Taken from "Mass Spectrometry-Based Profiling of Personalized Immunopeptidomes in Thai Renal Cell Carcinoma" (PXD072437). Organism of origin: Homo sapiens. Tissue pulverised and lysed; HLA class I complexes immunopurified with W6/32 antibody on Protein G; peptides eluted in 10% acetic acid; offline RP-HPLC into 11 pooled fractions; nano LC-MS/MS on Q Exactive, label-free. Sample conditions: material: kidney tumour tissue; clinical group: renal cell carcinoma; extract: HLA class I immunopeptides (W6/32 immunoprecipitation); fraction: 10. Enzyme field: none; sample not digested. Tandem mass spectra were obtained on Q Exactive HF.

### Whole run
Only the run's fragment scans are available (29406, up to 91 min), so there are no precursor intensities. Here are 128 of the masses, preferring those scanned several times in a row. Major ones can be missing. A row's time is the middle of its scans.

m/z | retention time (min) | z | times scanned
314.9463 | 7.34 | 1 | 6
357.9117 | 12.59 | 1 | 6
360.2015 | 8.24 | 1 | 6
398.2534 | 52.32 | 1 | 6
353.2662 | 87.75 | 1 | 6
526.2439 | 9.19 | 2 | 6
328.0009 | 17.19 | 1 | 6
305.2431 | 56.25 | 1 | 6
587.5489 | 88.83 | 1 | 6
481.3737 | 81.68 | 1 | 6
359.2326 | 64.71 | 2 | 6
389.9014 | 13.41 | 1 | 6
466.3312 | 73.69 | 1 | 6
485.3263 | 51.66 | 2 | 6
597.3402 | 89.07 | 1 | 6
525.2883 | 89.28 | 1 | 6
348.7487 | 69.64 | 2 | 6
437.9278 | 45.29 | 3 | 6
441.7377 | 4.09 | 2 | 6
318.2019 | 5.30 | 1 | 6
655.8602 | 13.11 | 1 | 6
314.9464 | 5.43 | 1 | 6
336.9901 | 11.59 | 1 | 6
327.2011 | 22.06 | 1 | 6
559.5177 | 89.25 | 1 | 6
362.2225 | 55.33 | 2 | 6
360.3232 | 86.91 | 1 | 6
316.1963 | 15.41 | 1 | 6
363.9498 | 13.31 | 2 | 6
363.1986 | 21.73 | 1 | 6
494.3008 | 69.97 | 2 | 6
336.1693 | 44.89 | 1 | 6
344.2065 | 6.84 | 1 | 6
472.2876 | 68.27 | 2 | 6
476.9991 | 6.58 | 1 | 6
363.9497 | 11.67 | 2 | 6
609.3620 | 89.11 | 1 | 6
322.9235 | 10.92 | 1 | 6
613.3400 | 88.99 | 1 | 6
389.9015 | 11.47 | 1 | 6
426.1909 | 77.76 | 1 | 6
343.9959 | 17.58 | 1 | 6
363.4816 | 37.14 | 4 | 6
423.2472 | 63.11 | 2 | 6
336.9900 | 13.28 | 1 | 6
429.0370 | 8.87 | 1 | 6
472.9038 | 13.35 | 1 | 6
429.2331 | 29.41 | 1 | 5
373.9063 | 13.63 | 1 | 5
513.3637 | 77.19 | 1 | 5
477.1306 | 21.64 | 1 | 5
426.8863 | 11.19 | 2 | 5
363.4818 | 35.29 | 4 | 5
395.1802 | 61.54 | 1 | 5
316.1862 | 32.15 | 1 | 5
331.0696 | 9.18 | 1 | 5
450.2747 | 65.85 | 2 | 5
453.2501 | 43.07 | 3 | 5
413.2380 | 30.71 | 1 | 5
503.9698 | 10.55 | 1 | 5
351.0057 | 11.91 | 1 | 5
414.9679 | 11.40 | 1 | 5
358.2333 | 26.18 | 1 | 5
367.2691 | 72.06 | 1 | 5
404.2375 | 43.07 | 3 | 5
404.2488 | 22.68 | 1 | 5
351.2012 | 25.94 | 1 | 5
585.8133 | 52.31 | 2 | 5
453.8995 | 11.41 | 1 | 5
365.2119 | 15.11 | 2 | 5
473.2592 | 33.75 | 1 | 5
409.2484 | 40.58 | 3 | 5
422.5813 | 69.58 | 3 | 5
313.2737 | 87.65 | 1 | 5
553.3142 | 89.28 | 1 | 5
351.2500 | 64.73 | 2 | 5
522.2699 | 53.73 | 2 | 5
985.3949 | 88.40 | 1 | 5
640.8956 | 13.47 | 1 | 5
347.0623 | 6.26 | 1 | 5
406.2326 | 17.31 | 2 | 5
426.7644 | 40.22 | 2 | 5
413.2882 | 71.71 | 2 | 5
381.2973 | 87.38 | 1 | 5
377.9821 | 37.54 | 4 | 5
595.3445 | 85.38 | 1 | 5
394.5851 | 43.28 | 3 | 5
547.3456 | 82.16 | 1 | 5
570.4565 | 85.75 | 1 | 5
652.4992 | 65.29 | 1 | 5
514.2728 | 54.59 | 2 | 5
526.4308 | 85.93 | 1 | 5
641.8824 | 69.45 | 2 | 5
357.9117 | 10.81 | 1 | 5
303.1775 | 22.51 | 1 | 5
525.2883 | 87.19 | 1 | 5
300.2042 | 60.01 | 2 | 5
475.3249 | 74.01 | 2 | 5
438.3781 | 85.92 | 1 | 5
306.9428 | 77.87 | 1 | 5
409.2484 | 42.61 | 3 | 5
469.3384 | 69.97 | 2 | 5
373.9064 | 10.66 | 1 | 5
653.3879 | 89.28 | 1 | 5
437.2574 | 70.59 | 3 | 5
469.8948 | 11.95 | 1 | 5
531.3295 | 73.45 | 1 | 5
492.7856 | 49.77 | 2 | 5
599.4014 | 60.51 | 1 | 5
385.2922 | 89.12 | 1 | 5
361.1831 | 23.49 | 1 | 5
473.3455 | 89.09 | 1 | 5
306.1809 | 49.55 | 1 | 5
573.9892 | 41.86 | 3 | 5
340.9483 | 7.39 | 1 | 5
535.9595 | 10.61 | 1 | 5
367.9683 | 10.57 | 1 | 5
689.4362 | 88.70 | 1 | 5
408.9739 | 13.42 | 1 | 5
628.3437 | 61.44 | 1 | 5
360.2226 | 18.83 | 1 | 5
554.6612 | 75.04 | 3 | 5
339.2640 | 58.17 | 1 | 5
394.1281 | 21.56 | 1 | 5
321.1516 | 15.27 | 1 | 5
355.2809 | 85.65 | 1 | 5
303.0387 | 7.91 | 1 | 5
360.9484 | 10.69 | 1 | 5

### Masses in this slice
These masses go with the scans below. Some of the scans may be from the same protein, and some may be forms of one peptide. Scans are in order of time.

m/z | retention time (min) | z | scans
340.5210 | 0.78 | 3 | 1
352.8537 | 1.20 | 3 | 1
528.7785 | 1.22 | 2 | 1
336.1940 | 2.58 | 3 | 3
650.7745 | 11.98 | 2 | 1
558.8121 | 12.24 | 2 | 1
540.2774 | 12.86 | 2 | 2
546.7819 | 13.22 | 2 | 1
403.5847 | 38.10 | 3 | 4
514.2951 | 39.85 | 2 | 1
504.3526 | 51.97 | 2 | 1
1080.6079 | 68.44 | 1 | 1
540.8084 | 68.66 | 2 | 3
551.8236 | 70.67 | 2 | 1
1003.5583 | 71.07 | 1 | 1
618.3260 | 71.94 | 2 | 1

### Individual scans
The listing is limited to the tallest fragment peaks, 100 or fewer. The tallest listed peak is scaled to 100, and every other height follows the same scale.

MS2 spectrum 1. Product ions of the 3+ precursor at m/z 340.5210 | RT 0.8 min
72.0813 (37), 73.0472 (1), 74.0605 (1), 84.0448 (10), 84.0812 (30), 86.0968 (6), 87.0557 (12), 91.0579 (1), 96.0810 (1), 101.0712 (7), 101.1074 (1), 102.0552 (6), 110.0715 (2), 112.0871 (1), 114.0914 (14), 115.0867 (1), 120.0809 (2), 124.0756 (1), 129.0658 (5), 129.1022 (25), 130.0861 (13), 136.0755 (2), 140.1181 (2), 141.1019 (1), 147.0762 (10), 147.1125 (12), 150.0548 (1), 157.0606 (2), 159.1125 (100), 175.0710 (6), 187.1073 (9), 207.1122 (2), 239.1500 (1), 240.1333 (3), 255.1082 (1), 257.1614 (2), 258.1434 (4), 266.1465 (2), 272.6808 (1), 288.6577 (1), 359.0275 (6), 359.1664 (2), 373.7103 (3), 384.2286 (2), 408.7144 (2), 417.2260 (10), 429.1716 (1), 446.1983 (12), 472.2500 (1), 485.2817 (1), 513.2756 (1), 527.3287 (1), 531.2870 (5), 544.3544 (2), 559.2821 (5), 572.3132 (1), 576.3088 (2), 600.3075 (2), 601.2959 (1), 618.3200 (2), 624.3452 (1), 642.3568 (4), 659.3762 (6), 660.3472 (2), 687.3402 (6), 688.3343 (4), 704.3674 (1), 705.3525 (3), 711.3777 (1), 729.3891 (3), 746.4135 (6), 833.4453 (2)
Explained peaks:
mz,ion
147.1125,y1
74.0605,y1(2+)
544.3544,y4
272.6808,y4(2+)
659.3762,y5
746.4135,y6
373.7103,y6(2+)
833.4453,y7
417.2260,y7(2+)
187.1073,b2
129.1022,y1-H2O
130.0861,y1-NH3
257.1614,y2-H2O
258.1434,y2-NH3
527.3287,y4-NH3
642.3568,y5-NH3
729.3891,y6-NH3
408.7144,y7-NH3(2+)
159.1125,a2
147.0762,internal SS-CO
157.0606,internal SS-H2O
175.0710,internal SS
359.1664,internal SDR
446.1983,internal SSDR
472.2500,internal SDRI
513.2756,internal DRIQ
72.0813,immonium V
84.0448,immonium Q-NH3
84.0812,immonium K-NH3
86.0968,immonium L/I
101.0712,immonium Q
101.1074,immonium K
112.0871,immonium R-NH3
Suggested sequence: SVSSDRIQK
Est. probability: 99%
From: Proline-rich nuclear receptor coactivator 1 (PNRC1, Q12796)

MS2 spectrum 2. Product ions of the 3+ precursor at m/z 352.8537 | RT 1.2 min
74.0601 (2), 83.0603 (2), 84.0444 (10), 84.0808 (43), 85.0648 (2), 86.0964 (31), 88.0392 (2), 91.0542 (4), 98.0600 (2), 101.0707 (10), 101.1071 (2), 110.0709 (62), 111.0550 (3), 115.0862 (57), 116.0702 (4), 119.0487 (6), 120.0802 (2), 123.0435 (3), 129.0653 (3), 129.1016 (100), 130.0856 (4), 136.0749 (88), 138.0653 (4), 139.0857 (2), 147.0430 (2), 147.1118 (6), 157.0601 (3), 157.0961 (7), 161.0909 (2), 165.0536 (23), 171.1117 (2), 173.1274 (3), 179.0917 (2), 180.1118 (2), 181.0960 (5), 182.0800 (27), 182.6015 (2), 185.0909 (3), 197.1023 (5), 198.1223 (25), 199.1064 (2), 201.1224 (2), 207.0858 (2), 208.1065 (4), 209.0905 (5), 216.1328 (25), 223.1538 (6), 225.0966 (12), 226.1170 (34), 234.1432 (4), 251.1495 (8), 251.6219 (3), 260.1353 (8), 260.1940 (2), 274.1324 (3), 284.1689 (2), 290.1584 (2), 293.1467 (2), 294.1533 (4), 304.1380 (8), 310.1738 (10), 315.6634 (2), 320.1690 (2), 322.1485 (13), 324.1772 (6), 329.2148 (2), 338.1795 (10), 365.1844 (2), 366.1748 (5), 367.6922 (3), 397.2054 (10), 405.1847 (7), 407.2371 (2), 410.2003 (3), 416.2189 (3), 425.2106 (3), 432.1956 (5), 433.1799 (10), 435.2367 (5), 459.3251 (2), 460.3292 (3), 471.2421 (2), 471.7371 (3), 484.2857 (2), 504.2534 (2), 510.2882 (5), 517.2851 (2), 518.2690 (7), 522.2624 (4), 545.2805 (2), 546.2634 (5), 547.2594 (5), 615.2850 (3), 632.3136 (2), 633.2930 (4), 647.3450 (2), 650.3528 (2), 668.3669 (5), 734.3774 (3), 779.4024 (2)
Explained peaks:
mz,ion
182.0800,y1
310.1738,y2
397.2054,y3
199.1064,y3(2+)
510.2882,y4
647.3450,y5
324.1772,y5(2+)
734.3774,y6
367.6922,y6(2+)
416.2189,y7(2+)
226.1170,b2
410.2003,b4
547.2594,b5
274.1324,b5(2+)
293.1467,y2-NH3
315.6634,y5-NH3(2+)
471.2421,y8-H2O(2+)
471.7371,y8-NH3(2+)
208.1065,b2-H2O
209.0905,b2-NH3
365.1844,b7-H2O(2+)
198.1223,a2
304.1380,internal PSH-H2O
320.1690,internal SHI-H2O
322.1485,internal PSH
329.2148,internal ISK
338.1795,internal SHI
425.2106,internal SHIS
522.2624,internal PSHIS
650.3528,internal PSHISK
84.0444,immonium Q-NH3
84.0808,immonium K-NH3
86.0964,immonium L/I
101.0707,immonium Q
101.1071,immonium K
110.0709,immonium H
136.0749,immonium Y
Suggested sequence: PQPSHISKY
Est. probability: 99%
From: Fibronectin (FN1, P02751)

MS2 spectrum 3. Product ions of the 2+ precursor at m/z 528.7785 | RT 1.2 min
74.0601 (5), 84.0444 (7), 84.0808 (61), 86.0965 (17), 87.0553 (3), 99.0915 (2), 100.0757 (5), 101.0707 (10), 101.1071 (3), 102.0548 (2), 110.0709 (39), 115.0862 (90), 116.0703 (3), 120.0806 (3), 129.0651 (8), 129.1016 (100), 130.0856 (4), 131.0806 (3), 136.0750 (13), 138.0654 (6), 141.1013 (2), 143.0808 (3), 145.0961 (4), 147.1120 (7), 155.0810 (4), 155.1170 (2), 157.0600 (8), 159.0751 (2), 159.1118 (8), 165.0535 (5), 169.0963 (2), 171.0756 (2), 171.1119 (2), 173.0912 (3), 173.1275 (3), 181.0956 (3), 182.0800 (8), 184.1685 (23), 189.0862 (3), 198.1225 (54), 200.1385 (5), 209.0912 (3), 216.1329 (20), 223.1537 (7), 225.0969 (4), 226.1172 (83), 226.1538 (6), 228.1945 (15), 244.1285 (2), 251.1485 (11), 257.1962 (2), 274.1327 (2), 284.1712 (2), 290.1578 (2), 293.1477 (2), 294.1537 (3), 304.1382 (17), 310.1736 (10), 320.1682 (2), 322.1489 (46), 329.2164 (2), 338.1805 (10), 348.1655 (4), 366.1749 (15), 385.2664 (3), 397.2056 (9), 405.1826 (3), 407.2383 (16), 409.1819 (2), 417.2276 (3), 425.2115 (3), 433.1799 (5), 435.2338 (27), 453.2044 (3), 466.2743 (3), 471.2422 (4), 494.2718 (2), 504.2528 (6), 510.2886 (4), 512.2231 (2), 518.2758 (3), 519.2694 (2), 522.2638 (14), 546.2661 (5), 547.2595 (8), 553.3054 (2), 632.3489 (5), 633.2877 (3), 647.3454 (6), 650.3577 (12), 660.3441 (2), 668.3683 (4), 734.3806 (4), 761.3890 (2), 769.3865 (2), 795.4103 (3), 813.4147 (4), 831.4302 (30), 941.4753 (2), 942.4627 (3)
The same neutral mass as scan 2, in a different charge state and at about the same time. Shared peaks include that scan's b5, b5(2+), y1, y2, y3, y4, y5 and y6.
Explained peaks:
mz,ion
182.0800,y1
310.1736,y2
397.2056,y3
510.2886,y4
647.3454,y5
734.3806,y6
831.4302,y7
226.1172,b2
547.2595,b5
274.1327,b5(2+)
660.3441,b6
293.1477,y2-NH3
813.4147,y7-H2O
941.4753,y8-H2O
942.4627,y8-NH3
471.2422,y8-H2O(2+)
209.0912,b2-NH3
198.1225,a2
632.3489,a6
304.1382,internal PSH-H2O
320.1682,internal SHI-H2O
322.1489,internal PSH
329.2164,internal ISK
338.1805,internal SHI
425.2115,internal SHIS
435.2338,internal PSHI
466.2743,internal HISK
522.2638,internal PSHIS
650.3577,internal PSHISK
84.0444,immonium Q-NH3
84.0808,immonium K-NH3
86.0965,immonium L/I
101.0707,immonium Q
101.1071,immonium K
110.0709,immonium H
136.0750,immonium Y
Suggested sequence: PQPSHISKY
Est. probability: 99%
From: Fibronectin (FN1, P02751)

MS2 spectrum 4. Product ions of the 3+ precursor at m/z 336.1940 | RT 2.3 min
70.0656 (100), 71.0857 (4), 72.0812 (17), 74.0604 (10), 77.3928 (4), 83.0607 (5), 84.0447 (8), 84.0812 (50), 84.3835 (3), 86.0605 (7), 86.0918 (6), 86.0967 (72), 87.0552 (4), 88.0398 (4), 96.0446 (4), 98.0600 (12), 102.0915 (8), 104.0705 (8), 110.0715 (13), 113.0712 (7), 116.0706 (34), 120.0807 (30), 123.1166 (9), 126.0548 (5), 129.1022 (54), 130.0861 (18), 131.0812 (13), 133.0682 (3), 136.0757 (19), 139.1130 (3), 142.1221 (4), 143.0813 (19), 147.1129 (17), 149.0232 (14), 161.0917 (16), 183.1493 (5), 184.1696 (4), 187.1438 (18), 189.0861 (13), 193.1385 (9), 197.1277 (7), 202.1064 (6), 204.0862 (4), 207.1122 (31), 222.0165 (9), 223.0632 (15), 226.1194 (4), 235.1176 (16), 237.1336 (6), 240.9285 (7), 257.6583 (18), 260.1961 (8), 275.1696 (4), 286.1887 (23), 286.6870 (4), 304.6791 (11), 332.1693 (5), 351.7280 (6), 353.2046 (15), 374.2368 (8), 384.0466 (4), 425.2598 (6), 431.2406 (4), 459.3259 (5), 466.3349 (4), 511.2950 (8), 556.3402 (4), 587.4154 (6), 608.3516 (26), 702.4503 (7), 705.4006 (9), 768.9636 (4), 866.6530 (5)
Explained peaks:
mz,ion
147.1129,y1
74.0604,y1(2+)
275.1696,y2
374.2368,y3
511.2950,y4
608.3516,y5
304.6791,y5(2+)
705.4006,y6
353.2046,y6(2+)
189.0861,b2
129.1022,y1-H2O
130.0861,y1-NH3
161.0917,a2
332.1693,internal PPH
431.2406,internal PPHV
70.0656,immonium P
72.0812,immonium V
84.0447,immonium Q-NH3
84.0812,immonium K-NH3
86.0967,immonium L/I
110.0715,immonium H
Suggested sequence: STIPPHVQK
Est. probability: 99%
From: TGF-beta receptor type-2 (TGFBR2, P37173)

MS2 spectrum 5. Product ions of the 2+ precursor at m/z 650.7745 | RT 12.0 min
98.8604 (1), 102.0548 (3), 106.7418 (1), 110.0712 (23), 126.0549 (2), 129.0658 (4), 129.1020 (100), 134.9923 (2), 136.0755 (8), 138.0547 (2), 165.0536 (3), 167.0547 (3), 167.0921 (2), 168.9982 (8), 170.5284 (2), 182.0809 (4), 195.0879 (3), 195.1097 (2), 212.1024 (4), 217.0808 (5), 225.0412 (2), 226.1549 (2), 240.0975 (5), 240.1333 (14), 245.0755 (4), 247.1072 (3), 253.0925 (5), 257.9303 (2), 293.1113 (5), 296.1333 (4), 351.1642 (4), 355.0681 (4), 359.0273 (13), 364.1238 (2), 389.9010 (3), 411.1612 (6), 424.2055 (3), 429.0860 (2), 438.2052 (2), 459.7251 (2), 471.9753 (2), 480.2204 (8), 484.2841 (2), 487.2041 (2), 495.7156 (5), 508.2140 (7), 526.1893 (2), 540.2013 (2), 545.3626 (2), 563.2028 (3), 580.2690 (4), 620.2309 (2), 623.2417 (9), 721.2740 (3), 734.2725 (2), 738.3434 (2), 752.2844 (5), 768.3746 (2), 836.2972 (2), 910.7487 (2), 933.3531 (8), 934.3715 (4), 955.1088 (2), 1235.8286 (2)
Explained peaks:
mz,ion
182.0809,y1
563.2028,y4
620.2309,y5
721.2740,y6
836.2972,y7
933.3531,y8
240.0975,b2
580.2690,b5
738.3434,b7
438.2052,b8(2+)
495.7156,b9(2+)
293.1113,y2-H2O
351.1642,b3-NH3
487.2041,b9-NH3(2+)
212.1024,a2
296.1333,internal TGH
411.1612,internal DTGH
508.2140,internal PDTGH
623.2417,internal PDTGHD
102.0548,immonium E
110.0712,immonium H
136.0755,immonium Y
Suggested sequence: (pyro)-QQKPDTGHDEY
Est. probability: 99%
From: A disintegrin and metalloproteinase with thrombospondin motifs 2 (ADAMTS2, O95450)

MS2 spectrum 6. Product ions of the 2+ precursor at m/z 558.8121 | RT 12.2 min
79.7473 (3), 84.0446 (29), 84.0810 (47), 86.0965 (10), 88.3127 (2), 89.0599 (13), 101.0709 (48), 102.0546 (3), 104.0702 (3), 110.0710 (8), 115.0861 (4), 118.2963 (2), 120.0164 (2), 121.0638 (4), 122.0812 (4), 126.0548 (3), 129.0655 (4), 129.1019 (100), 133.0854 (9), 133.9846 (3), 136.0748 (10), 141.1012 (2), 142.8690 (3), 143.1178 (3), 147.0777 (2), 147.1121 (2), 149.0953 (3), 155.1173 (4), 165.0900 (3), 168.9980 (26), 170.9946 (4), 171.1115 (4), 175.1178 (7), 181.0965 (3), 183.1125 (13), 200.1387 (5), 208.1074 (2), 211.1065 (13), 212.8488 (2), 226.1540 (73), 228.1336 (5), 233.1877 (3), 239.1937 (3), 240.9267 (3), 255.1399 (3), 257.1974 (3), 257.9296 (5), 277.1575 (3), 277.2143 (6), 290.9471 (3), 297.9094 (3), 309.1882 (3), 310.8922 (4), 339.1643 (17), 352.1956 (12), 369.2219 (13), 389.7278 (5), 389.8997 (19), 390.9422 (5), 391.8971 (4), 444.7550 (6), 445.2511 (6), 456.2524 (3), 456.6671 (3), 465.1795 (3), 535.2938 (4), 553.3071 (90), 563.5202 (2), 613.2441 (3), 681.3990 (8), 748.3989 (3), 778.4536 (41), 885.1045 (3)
Explained peaks:
mz,ion
175.1178,y1
369.2219,y3
456.2524,y4
553.3071,y5
277.1575,y5(2+)
681.3990,y6
778.4536,y7
389.7278,y7(2+)
211.1065,b2
339.1643,b3
748.3989,b7
255.1399,y2-NH3
352.1956,y3-NH3
535.2938,y5-H2O
444.7550,y8-H2O(2+)
445.2511,y8-NH3(2+)
84.0446,a1
183.1125,a2
84.0810,immonium K-NH3
101.0709,immonium Q
Suggested sequence: (pyro)-QVQPKPSPPR
Est. probability: 99%
From: Protein CASC3 (CASC3, O15234)

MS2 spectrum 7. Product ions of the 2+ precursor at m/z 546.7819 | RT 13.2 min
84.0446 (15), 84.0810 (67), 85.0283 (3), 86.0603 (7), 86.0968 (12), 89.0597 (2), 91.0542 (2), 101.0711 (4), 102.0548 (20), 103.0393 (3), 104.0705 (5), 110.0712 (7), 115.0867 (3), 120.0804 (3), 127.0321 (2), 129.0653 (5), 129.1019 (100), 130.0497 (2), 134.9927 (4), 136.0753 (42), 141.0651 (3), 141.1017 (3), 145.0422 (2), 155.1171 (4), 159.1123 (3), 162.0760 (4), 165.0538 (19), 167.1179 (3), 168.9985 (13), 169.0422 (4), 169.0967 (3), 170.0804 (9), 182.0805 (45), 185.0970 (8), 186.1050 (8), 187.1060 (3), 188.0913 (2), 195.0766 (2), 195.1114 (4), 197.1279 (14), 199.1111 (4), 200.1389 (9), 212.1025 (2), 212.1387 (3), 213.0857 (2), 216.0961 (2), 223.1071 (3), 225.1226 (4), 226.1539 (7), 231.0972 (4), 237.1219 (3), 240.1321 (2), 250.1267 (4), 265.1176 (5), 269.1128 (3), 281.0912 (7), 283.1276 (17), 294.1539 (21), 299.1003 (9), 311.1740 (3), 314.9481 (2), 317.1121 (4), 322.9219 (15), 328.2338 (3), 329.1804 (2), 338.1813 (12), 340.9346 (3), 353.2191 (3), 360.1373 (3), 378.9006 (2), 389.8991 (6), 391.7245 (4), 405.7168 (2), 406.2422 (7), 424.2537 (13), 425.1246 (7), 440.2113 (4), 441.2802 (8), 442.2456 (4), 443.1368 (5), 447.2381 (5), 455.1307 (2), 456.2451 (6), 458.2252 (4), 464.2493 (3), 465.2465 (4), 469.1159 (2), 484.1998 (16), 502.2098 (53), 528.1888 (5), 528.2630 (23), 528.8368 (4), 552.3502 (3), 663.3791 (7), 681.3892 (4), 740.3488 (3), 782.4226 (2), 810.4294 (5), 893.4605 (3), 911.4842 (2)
Explained peaks:
mz,ion
182.0805,y1
283.1276,y2
740.3488,y6
225.1226,b2
353.2191,b3
424.2537,b4
552.3502,b5
681.3892,b6
810.4294,b7
405.7168,b7(2+)
911.4842,b8
456.2451,b8(2+)
265.1176,y2-H2O
406.2422,b4-H2O
663.3791,b6-H2O
893.4605,b8-H2O
447.2381,b8-H2O(2+)
84.0446,a1
197.1279,a2
328.2338,internal KAK
329.1804,internal AKE
360.1373,internal EET
458.2252,internal AKEE
84.0810,immonium K-NH3
86.0968,immonium L/I
101.0711,immonium Q
102.0548,immonium E
136.0753,immonium Y
Suggested sequence: (pyro)-QLKAKEETY
Est. probability: 99%
From: Microtubule-actin cross-linking factor 1, isoforms 1/2/3/4/5 (MACF1, Q9UPN3)

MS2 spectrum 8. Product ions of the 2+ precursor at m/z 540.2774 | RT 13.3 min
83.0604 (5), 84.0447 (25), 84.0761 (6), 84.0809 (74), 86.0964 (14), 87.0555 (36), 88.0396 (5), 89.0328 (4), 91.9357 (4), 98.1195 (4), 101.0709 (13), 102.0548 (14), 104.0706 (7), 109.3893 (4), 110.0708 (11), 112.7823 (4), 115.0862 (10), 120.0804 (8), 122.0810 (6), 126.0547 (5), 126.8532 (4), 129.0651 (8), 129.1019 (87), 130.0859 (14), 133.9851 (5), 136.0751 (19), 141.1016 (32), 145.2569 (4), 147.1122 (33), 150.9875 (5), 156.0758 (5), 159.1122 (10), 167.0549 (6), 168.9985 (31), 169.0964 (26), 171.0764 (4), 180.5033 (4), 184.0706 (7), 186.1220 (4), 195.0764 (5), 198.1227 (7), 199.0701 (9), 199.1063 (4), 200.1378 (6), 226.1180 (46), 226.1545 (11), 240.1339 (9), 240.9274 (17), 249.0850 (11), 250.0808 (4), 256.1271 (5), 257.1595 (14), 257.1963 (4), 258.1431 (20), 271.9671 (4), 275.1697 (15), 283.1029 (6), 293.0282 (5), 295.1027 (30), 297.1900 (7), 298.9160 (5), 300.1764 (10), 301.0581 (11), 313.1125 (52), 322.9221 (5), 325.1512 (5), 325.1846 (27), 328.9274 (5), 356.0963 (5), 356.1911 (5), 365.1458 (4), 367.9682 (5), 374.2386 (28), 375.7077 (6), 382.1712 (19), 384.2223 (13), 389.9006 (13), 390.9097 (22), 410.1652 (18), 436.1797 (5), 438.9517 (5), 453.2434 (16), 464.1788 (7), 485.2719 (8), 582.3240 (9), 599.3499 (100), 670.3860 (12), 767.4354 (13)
Explained peaks:
mz,ion
147.1122,y1
275.1697,y2
374.2386,y3
599.3499,y5
300.1764,y5(2+)
670.3860,y6
767.4354,y7
384.2223,y7(2+)
199.0701,b2
313.1125,b3
410.1652,b4
129.1019,y1-H2O
130.0859,y1-NH3
257.1595,y2-H2O
258.1431,y2-NH3
485.2719,y4-NH3
582.3240,y5-NH3
375.7077,y7-NH3(2+)
295.1027,b3-H2O
464.1788,b5-NH3
84.0447,a1
171.0764,a2
382.1712,a4
325.1846,internal PQV
356.1911,internal QVQ
453.2434,internal PQVQ
84.0809,immonium K-NH3
87.0555,immonium N
101.0709,immonium Q
Suggested sequence: (pyro)-QSNPAPQVQK
Est. probability: 99%
From: Phosphatidylinositol 4,5-bisphosphate 3-kinase catalytic subunit delta isoform (PIK3CD, O00329)

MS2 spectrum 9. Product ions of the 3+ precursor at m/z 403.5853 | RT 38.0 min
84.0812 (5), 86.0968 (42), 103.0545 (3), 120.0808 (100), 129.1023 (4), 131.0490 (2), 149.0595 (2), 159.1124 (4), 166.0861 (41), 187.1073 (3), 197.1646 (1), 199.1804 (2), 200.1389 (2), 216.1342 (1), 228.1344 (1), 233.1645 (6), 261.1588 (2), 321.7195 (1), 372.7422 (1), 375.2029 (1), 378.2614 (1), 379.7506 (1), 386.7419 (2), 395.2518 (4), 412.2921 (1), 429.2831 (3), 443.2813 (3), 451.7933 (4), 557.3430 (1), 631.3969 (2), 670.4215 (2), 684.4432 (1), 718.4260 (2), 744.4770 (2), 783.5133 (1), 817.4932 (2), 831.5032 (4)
Explained peaks:
mz,ion
166.0861,y1
187.1073,b2
557.3430,b5
670.4215,b6
817.4932,b7
261.1588,y2-H2O
159.1124,a2
200.1389,internal NI-CO
216.1342,internal SK
228.1344,internal NI
375.2029,internal NIF
84.0812,immonium K-NH3
86.0968,immonium L/I
120.0808,immonium F
Suggested sequence: VSKKNIFLLF
Est. probability: 98%
From: Double-stranded RNA-specific adenosine deaminase (ADAR, P55265)

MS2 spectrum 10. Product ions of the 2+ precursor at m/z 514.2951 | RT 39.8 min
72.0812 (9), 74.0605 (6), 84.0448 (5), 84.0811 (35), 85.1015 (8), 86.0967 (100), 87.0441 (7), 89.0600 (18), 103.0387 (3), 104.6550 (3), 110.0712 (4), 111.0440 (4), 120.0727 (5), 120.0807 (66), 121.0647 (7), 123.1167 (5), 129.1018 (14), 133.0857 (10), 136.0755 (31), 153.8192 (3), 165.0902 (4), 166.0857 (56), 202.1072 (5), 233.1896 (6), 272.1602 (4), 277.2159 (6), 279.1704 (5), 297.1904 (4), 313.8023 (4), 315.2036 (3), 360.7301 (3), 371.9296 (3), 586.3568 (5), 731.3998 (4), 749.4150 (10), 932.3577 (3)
Explained peaks:
mz,ion
166.0857,y1
279.1704,y2
315.2036,b3
586.3568,b6
749.4150,b7
297.1904,b3-H2O
731.3998,b7-H2O
272.1602,internal TLG
72.0812,immonium V
74.0605,immonium T
84.0811,immonium K-NH3
86.0967,immonium L/I
120.0807,immonium F
136.0755,immonium Y
Suggested sequence: KSVTLGYLF
Est. probability: 98%
From: Double-stranded RNA-specific adenosine deaminase (ADAR, P55265)

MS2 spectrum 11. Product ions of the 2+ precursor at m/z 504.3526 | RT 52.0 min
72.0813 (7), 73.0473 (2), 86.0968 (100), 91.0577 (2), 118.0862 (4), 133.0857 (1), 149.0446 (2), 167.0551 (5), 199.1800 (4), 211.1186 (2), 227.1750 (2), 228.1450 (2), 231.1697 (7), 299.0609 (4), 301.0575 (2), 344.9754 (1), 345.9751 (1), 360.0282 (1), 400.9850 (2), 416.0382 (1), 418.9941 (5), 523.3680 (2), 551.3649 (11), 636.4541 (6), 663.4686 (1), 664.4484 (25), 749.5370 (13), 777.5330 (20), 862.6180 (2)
Explained peaks:
mz,ion
118.0862,y1
231.1697,y2
228.1450,b2
551.3649,b5
664.4484,b6
777.5330,b7
211.1186,b2-NH3
523.3680,a5
636.4541,a6
749.5370,a7
199.1800,internal LL-CO
227.1750,internal LL
72.0813,immonium V
86.0968,immonium L/I
Suggested sequence: ARPLLILIV
Est. probability: 90%
From: Collagen alpha-2(V) chain (COL5A2, P05997)

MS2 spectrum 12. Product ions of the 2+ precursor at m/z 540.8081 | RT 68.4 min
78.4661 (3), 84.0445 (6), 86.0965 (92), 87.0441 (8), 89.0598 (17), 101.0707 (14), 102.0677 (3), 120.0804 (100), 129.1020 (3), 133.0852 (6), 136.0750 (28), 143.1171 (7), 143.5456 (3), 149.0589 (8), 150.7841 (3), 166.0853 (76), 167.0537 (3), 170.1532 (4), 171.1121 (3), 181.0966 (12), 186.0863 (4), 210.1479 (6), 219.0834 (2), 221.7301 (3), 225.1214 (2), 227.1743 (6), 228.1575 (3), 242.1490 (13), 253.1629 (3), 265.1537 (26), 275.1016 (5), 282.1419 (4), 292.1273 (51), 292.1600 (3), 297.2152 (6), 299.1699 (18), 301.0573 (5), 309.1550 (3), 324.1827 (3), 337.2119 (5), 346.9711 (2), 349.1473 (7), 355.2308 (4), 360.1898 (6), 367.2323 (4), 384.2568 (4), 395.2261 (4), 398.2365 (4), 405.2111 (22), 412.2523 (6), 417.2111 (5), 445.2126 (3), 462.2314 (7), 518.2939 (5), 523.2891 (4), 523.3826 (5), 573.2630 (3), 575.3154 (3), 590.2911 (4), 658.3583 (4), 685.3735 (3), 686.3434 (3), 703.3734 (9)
Explained peaks:
mz,ion
166.0853,y1
265.1537,y2
292.1273,b2
405.2111,b3
518.2939,b4
703.3734,b6
275.1016,b2-NH3
686.3434,b6-NH3
143.1171,internal GI-CO
171.1121,internal GI
186.0863,internal QG
227.1743,internal IL
242.1490,internal QI
299.1699,internal LQG
355.2308,internal QIL
398.2365,internal QGIV
412.2523,internal ILQG
84.0445,immonium Q-NH3
86.0965,immonium L/I
101.0707,immonium Q
120.0804,immonium F
136.0750,immonium Y
Suggested sequence: YQILQGIVF
Est. probability: 99%
From: Cyclin-dependent kinase 1 (CDK1, P06493)

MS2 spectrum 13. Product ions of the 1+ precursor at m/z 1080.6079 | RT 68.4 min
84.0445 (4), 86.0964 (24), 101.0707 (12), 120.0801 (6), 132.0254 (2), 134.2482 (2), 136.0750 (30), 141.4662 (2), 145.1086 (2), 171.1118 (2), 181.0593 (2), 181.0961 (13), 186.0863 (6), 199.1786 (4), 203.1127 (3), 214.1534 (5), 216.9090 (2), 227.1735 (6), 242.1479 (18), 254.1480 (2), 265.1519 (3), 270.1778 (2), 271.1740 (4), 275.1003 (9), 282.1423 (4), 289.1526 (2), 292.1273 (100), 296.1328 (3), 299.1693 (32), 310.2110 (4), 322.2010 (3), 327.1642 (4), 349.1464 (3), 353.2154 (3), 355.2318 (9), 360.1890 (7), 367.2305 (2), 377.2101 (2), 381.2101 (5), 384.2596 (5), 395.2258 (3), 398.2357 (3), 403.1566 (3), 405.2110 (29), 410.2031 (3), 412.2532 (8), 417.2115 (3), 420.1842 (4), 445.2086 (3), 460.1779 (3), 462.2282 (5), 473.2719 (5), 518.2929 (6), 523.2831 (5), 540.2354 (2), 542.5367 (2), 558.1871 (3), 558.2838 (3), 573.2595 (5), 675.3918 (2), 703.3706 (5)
The same neutral mass as scan 12, in a different charge state and at about the same time. Recurring here: that scan's b2, b3, b4, b6 and y2.
Explained peaks:
mz,ion
265.1519,y2
292.1273,b2
405.2110,b3
518.2929,b4
703.3706,b6
377.2101,a3
171.1118,internal GI
186.0863,internal QG
199.1786,internal IL-CO
214.1534,internal QI-CO
227.1735,internal IL
242.1479,internal QI
270.1778,internal GIV
299.1693,internal LQG
355.2318,internal QIL
398.2357,internal QGIV
412.2532,internal ILQG
84.0445,immonium Q-NH3
86.0964,immonium L/I
101.0707,immonium Q
120.0801,immonium F
136.0750,immonium Y
Suggested sequence: YQILQGIVF
Est. probability: 98%
From: Cyclin-dependent kinase 1 (CDK1, P06493)

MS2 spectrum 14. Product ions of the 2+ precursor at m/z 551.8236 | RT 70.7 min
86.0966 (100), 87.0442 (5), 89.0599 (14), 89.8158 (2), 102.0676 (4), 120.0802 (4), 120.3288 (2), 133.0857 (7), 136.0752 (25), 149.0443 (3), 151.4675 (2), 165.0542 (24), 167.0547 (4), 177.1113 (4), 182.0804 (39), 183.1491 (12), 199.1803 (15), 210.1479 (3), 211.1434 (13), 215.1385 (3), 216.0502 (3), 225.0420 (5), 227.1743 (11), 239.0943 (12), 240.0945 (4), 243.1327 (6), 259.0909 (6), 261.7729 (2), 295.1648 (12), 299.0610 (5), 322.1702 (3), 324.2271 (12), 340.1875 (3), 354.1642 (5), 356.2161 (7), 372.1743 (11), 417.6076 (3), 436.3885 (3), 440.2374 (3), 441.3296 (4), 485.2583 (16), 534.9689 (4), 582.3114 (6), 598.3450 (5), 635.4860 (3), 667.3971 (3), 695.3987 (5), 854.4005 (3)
Explained peaks:
mz,ion
182.0804,y1
295.1648,y2
227.1743,b2
356.2161,b3
485.2583,b4
598.3450,b5
695.3987,b6
199.1803,a2
667.3971,a6
183.1491,internal LP-CO
211.1434,internal LP
215.1385,internal LE-CO
243.1327,internal LE
259.0909,internal EE
324.2271,internal LPI
340.1875,internal ELP
354.1642,internal LEE-H2O
372.1743,internal LEE
86.0966,immonium L/I
136.0752,immonium Y
Suggested sequence: LLEELPILY
Est. probability: 99%
From: Bridging integrator 2 (BIN2, Q9UBW5)

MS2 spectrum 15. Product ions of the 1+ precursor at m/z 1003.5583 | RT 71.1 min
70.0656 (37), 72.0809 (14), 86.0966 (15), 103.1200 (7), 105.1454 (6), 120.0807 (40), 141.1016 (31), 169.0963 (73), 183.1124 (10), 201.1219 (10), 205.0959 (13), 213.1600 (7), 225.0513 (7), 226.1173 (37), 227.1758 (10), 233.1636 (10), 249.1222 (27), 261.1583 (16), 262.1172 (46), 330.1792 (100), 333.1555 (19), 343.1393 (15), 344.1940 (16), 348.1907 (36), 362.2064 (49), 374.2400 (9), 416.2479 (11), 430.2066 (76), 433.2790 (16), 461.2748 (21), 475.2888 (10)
Explained peaks:
mz,ion
205.0959,y1
262.1172,y2
333.1555,y3
430.2066,y4
201.1219,b2
348.1907,b3
461.2748,b4
433.2790,a4
141.1016,internal PA-CO
169.0963,internal PA
226.1173,internal PAG
227.1758,internal LL
233.1636,internal FL-CO
249.1222,internal TF
261.1583,internal FL
344.1940,internal TFL-H2O
362.2064,internal TFL
374.2400,internal FLL
475.2888,internal TFLL
70.0656,immonium P
72.0809,immonium V
86.0966,immonium L/I
120.0807,immonium F
Suggested sequence: VTFLLPAGW
Est. probability: 99%
From: Cytochrome c oxidase subunit 8A, mitochondrial (COX8A, P10176)

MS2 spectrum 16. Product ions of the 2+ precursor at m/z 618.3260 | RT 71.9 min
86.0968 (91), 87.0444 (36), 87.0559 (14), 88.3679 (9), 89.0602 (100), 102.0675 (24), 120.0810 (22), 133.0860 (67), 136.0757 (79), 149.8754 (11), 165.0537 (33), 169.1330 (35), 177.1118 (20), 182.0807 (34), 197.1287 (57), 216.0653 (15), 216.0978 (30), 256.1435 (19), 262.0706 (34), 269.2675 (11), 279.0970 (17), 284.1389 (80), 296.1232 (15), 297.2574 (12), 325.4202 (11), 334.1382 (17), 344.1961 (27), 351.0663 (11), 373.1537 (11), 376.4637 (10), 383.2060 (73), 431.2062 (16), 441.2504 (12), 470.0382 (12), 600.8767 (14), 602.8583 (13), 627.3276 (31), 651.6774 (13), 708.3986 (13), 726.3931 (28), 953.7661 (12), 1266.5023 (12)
Explained peaks:
mz,ion
182.0807,y1
296.1232,y2
197.1287,b2
344.1961,b3
441.2504,b4
627.3276,b5
726.3931,b6
279.0970,y2-NH3
169.1330,a2
383.2060,internal PWV
431.2062,internal FPW
86.0968,immonium L/I
87.0559,immonium N
120.0810,immonium F
136.0757,immonium Y
Suggested sequence: PVFPWVLTNY
Est. probability: 50%
Competing matches: PVFPWVITNY (50%)
From: Neurobeachin (NBEA, Q8NFP9) (or a close relative)

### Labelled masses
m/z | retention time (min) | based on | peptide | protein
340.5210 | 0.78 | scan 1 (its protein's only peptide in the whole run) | SVSSDRIQK | PNRC1 (rests on one peptide)
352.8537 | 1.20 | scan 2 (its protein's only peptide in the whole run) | PQPSHISKY | FN1 (rests on one peptide)
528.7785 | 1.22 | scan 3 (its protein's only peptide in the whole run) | PQPSHISKY | FN1 (rests on one peptide)
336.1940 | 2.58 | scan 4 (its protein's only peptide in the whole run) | STIPPHVQK | TGFBR2 (rests on one peptide)
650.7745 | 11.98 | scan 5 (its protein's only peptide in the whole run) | (pyro)-QQKPDTGHDEY | ADAMTS2 (rests on one peptide)
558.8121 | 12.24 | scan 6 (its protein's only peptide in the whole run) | (pyro)-QVQPKPSPPR | CASC3 (rests on one peptide)
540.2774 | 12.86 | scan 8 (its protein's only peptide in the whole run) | (pyro)-QSNPAPQVQK | PIK3CD (rests on one peptide)
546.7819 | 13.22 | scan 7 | (pyro)-QLKAKEETY | MACF1
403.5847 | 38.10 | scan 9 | VSKKNIFLLF | ADAR
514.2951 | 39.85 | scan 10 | KSVTLGYLF | ADAR
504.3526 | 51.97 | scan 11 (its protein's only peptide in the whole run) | ARPLLILIV | COL5A2 (rests on one peptide)
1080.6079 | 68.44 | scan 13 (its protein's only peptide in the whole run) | YQILQGIVF | CDK1 (rests on one peptide)
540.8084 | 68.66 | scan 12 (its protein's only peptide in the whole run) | YQILQGIVF | CDK1 (rests on one peptide)
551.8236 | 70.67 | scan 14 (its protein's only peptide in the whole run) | LLEELPILY | BIN2 (rests on one peptide)
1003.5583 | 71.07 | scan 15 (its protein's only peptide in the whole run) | VTFLLPAGW | COX8A (rests on one peptide)
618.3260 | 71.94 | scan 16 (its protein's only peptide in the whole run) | PVFPWVLTNY (I or L uncertain) | NBEA (or a close relative) (rests on one peptide)

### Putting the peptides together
- Scans 9 and 10: 2 peptides of Double-stranded RNA-specific adenosine deaminase (ADAR, P55265). These scans cover residues 1063-1071 and 1156-1165 of its 1226 residues.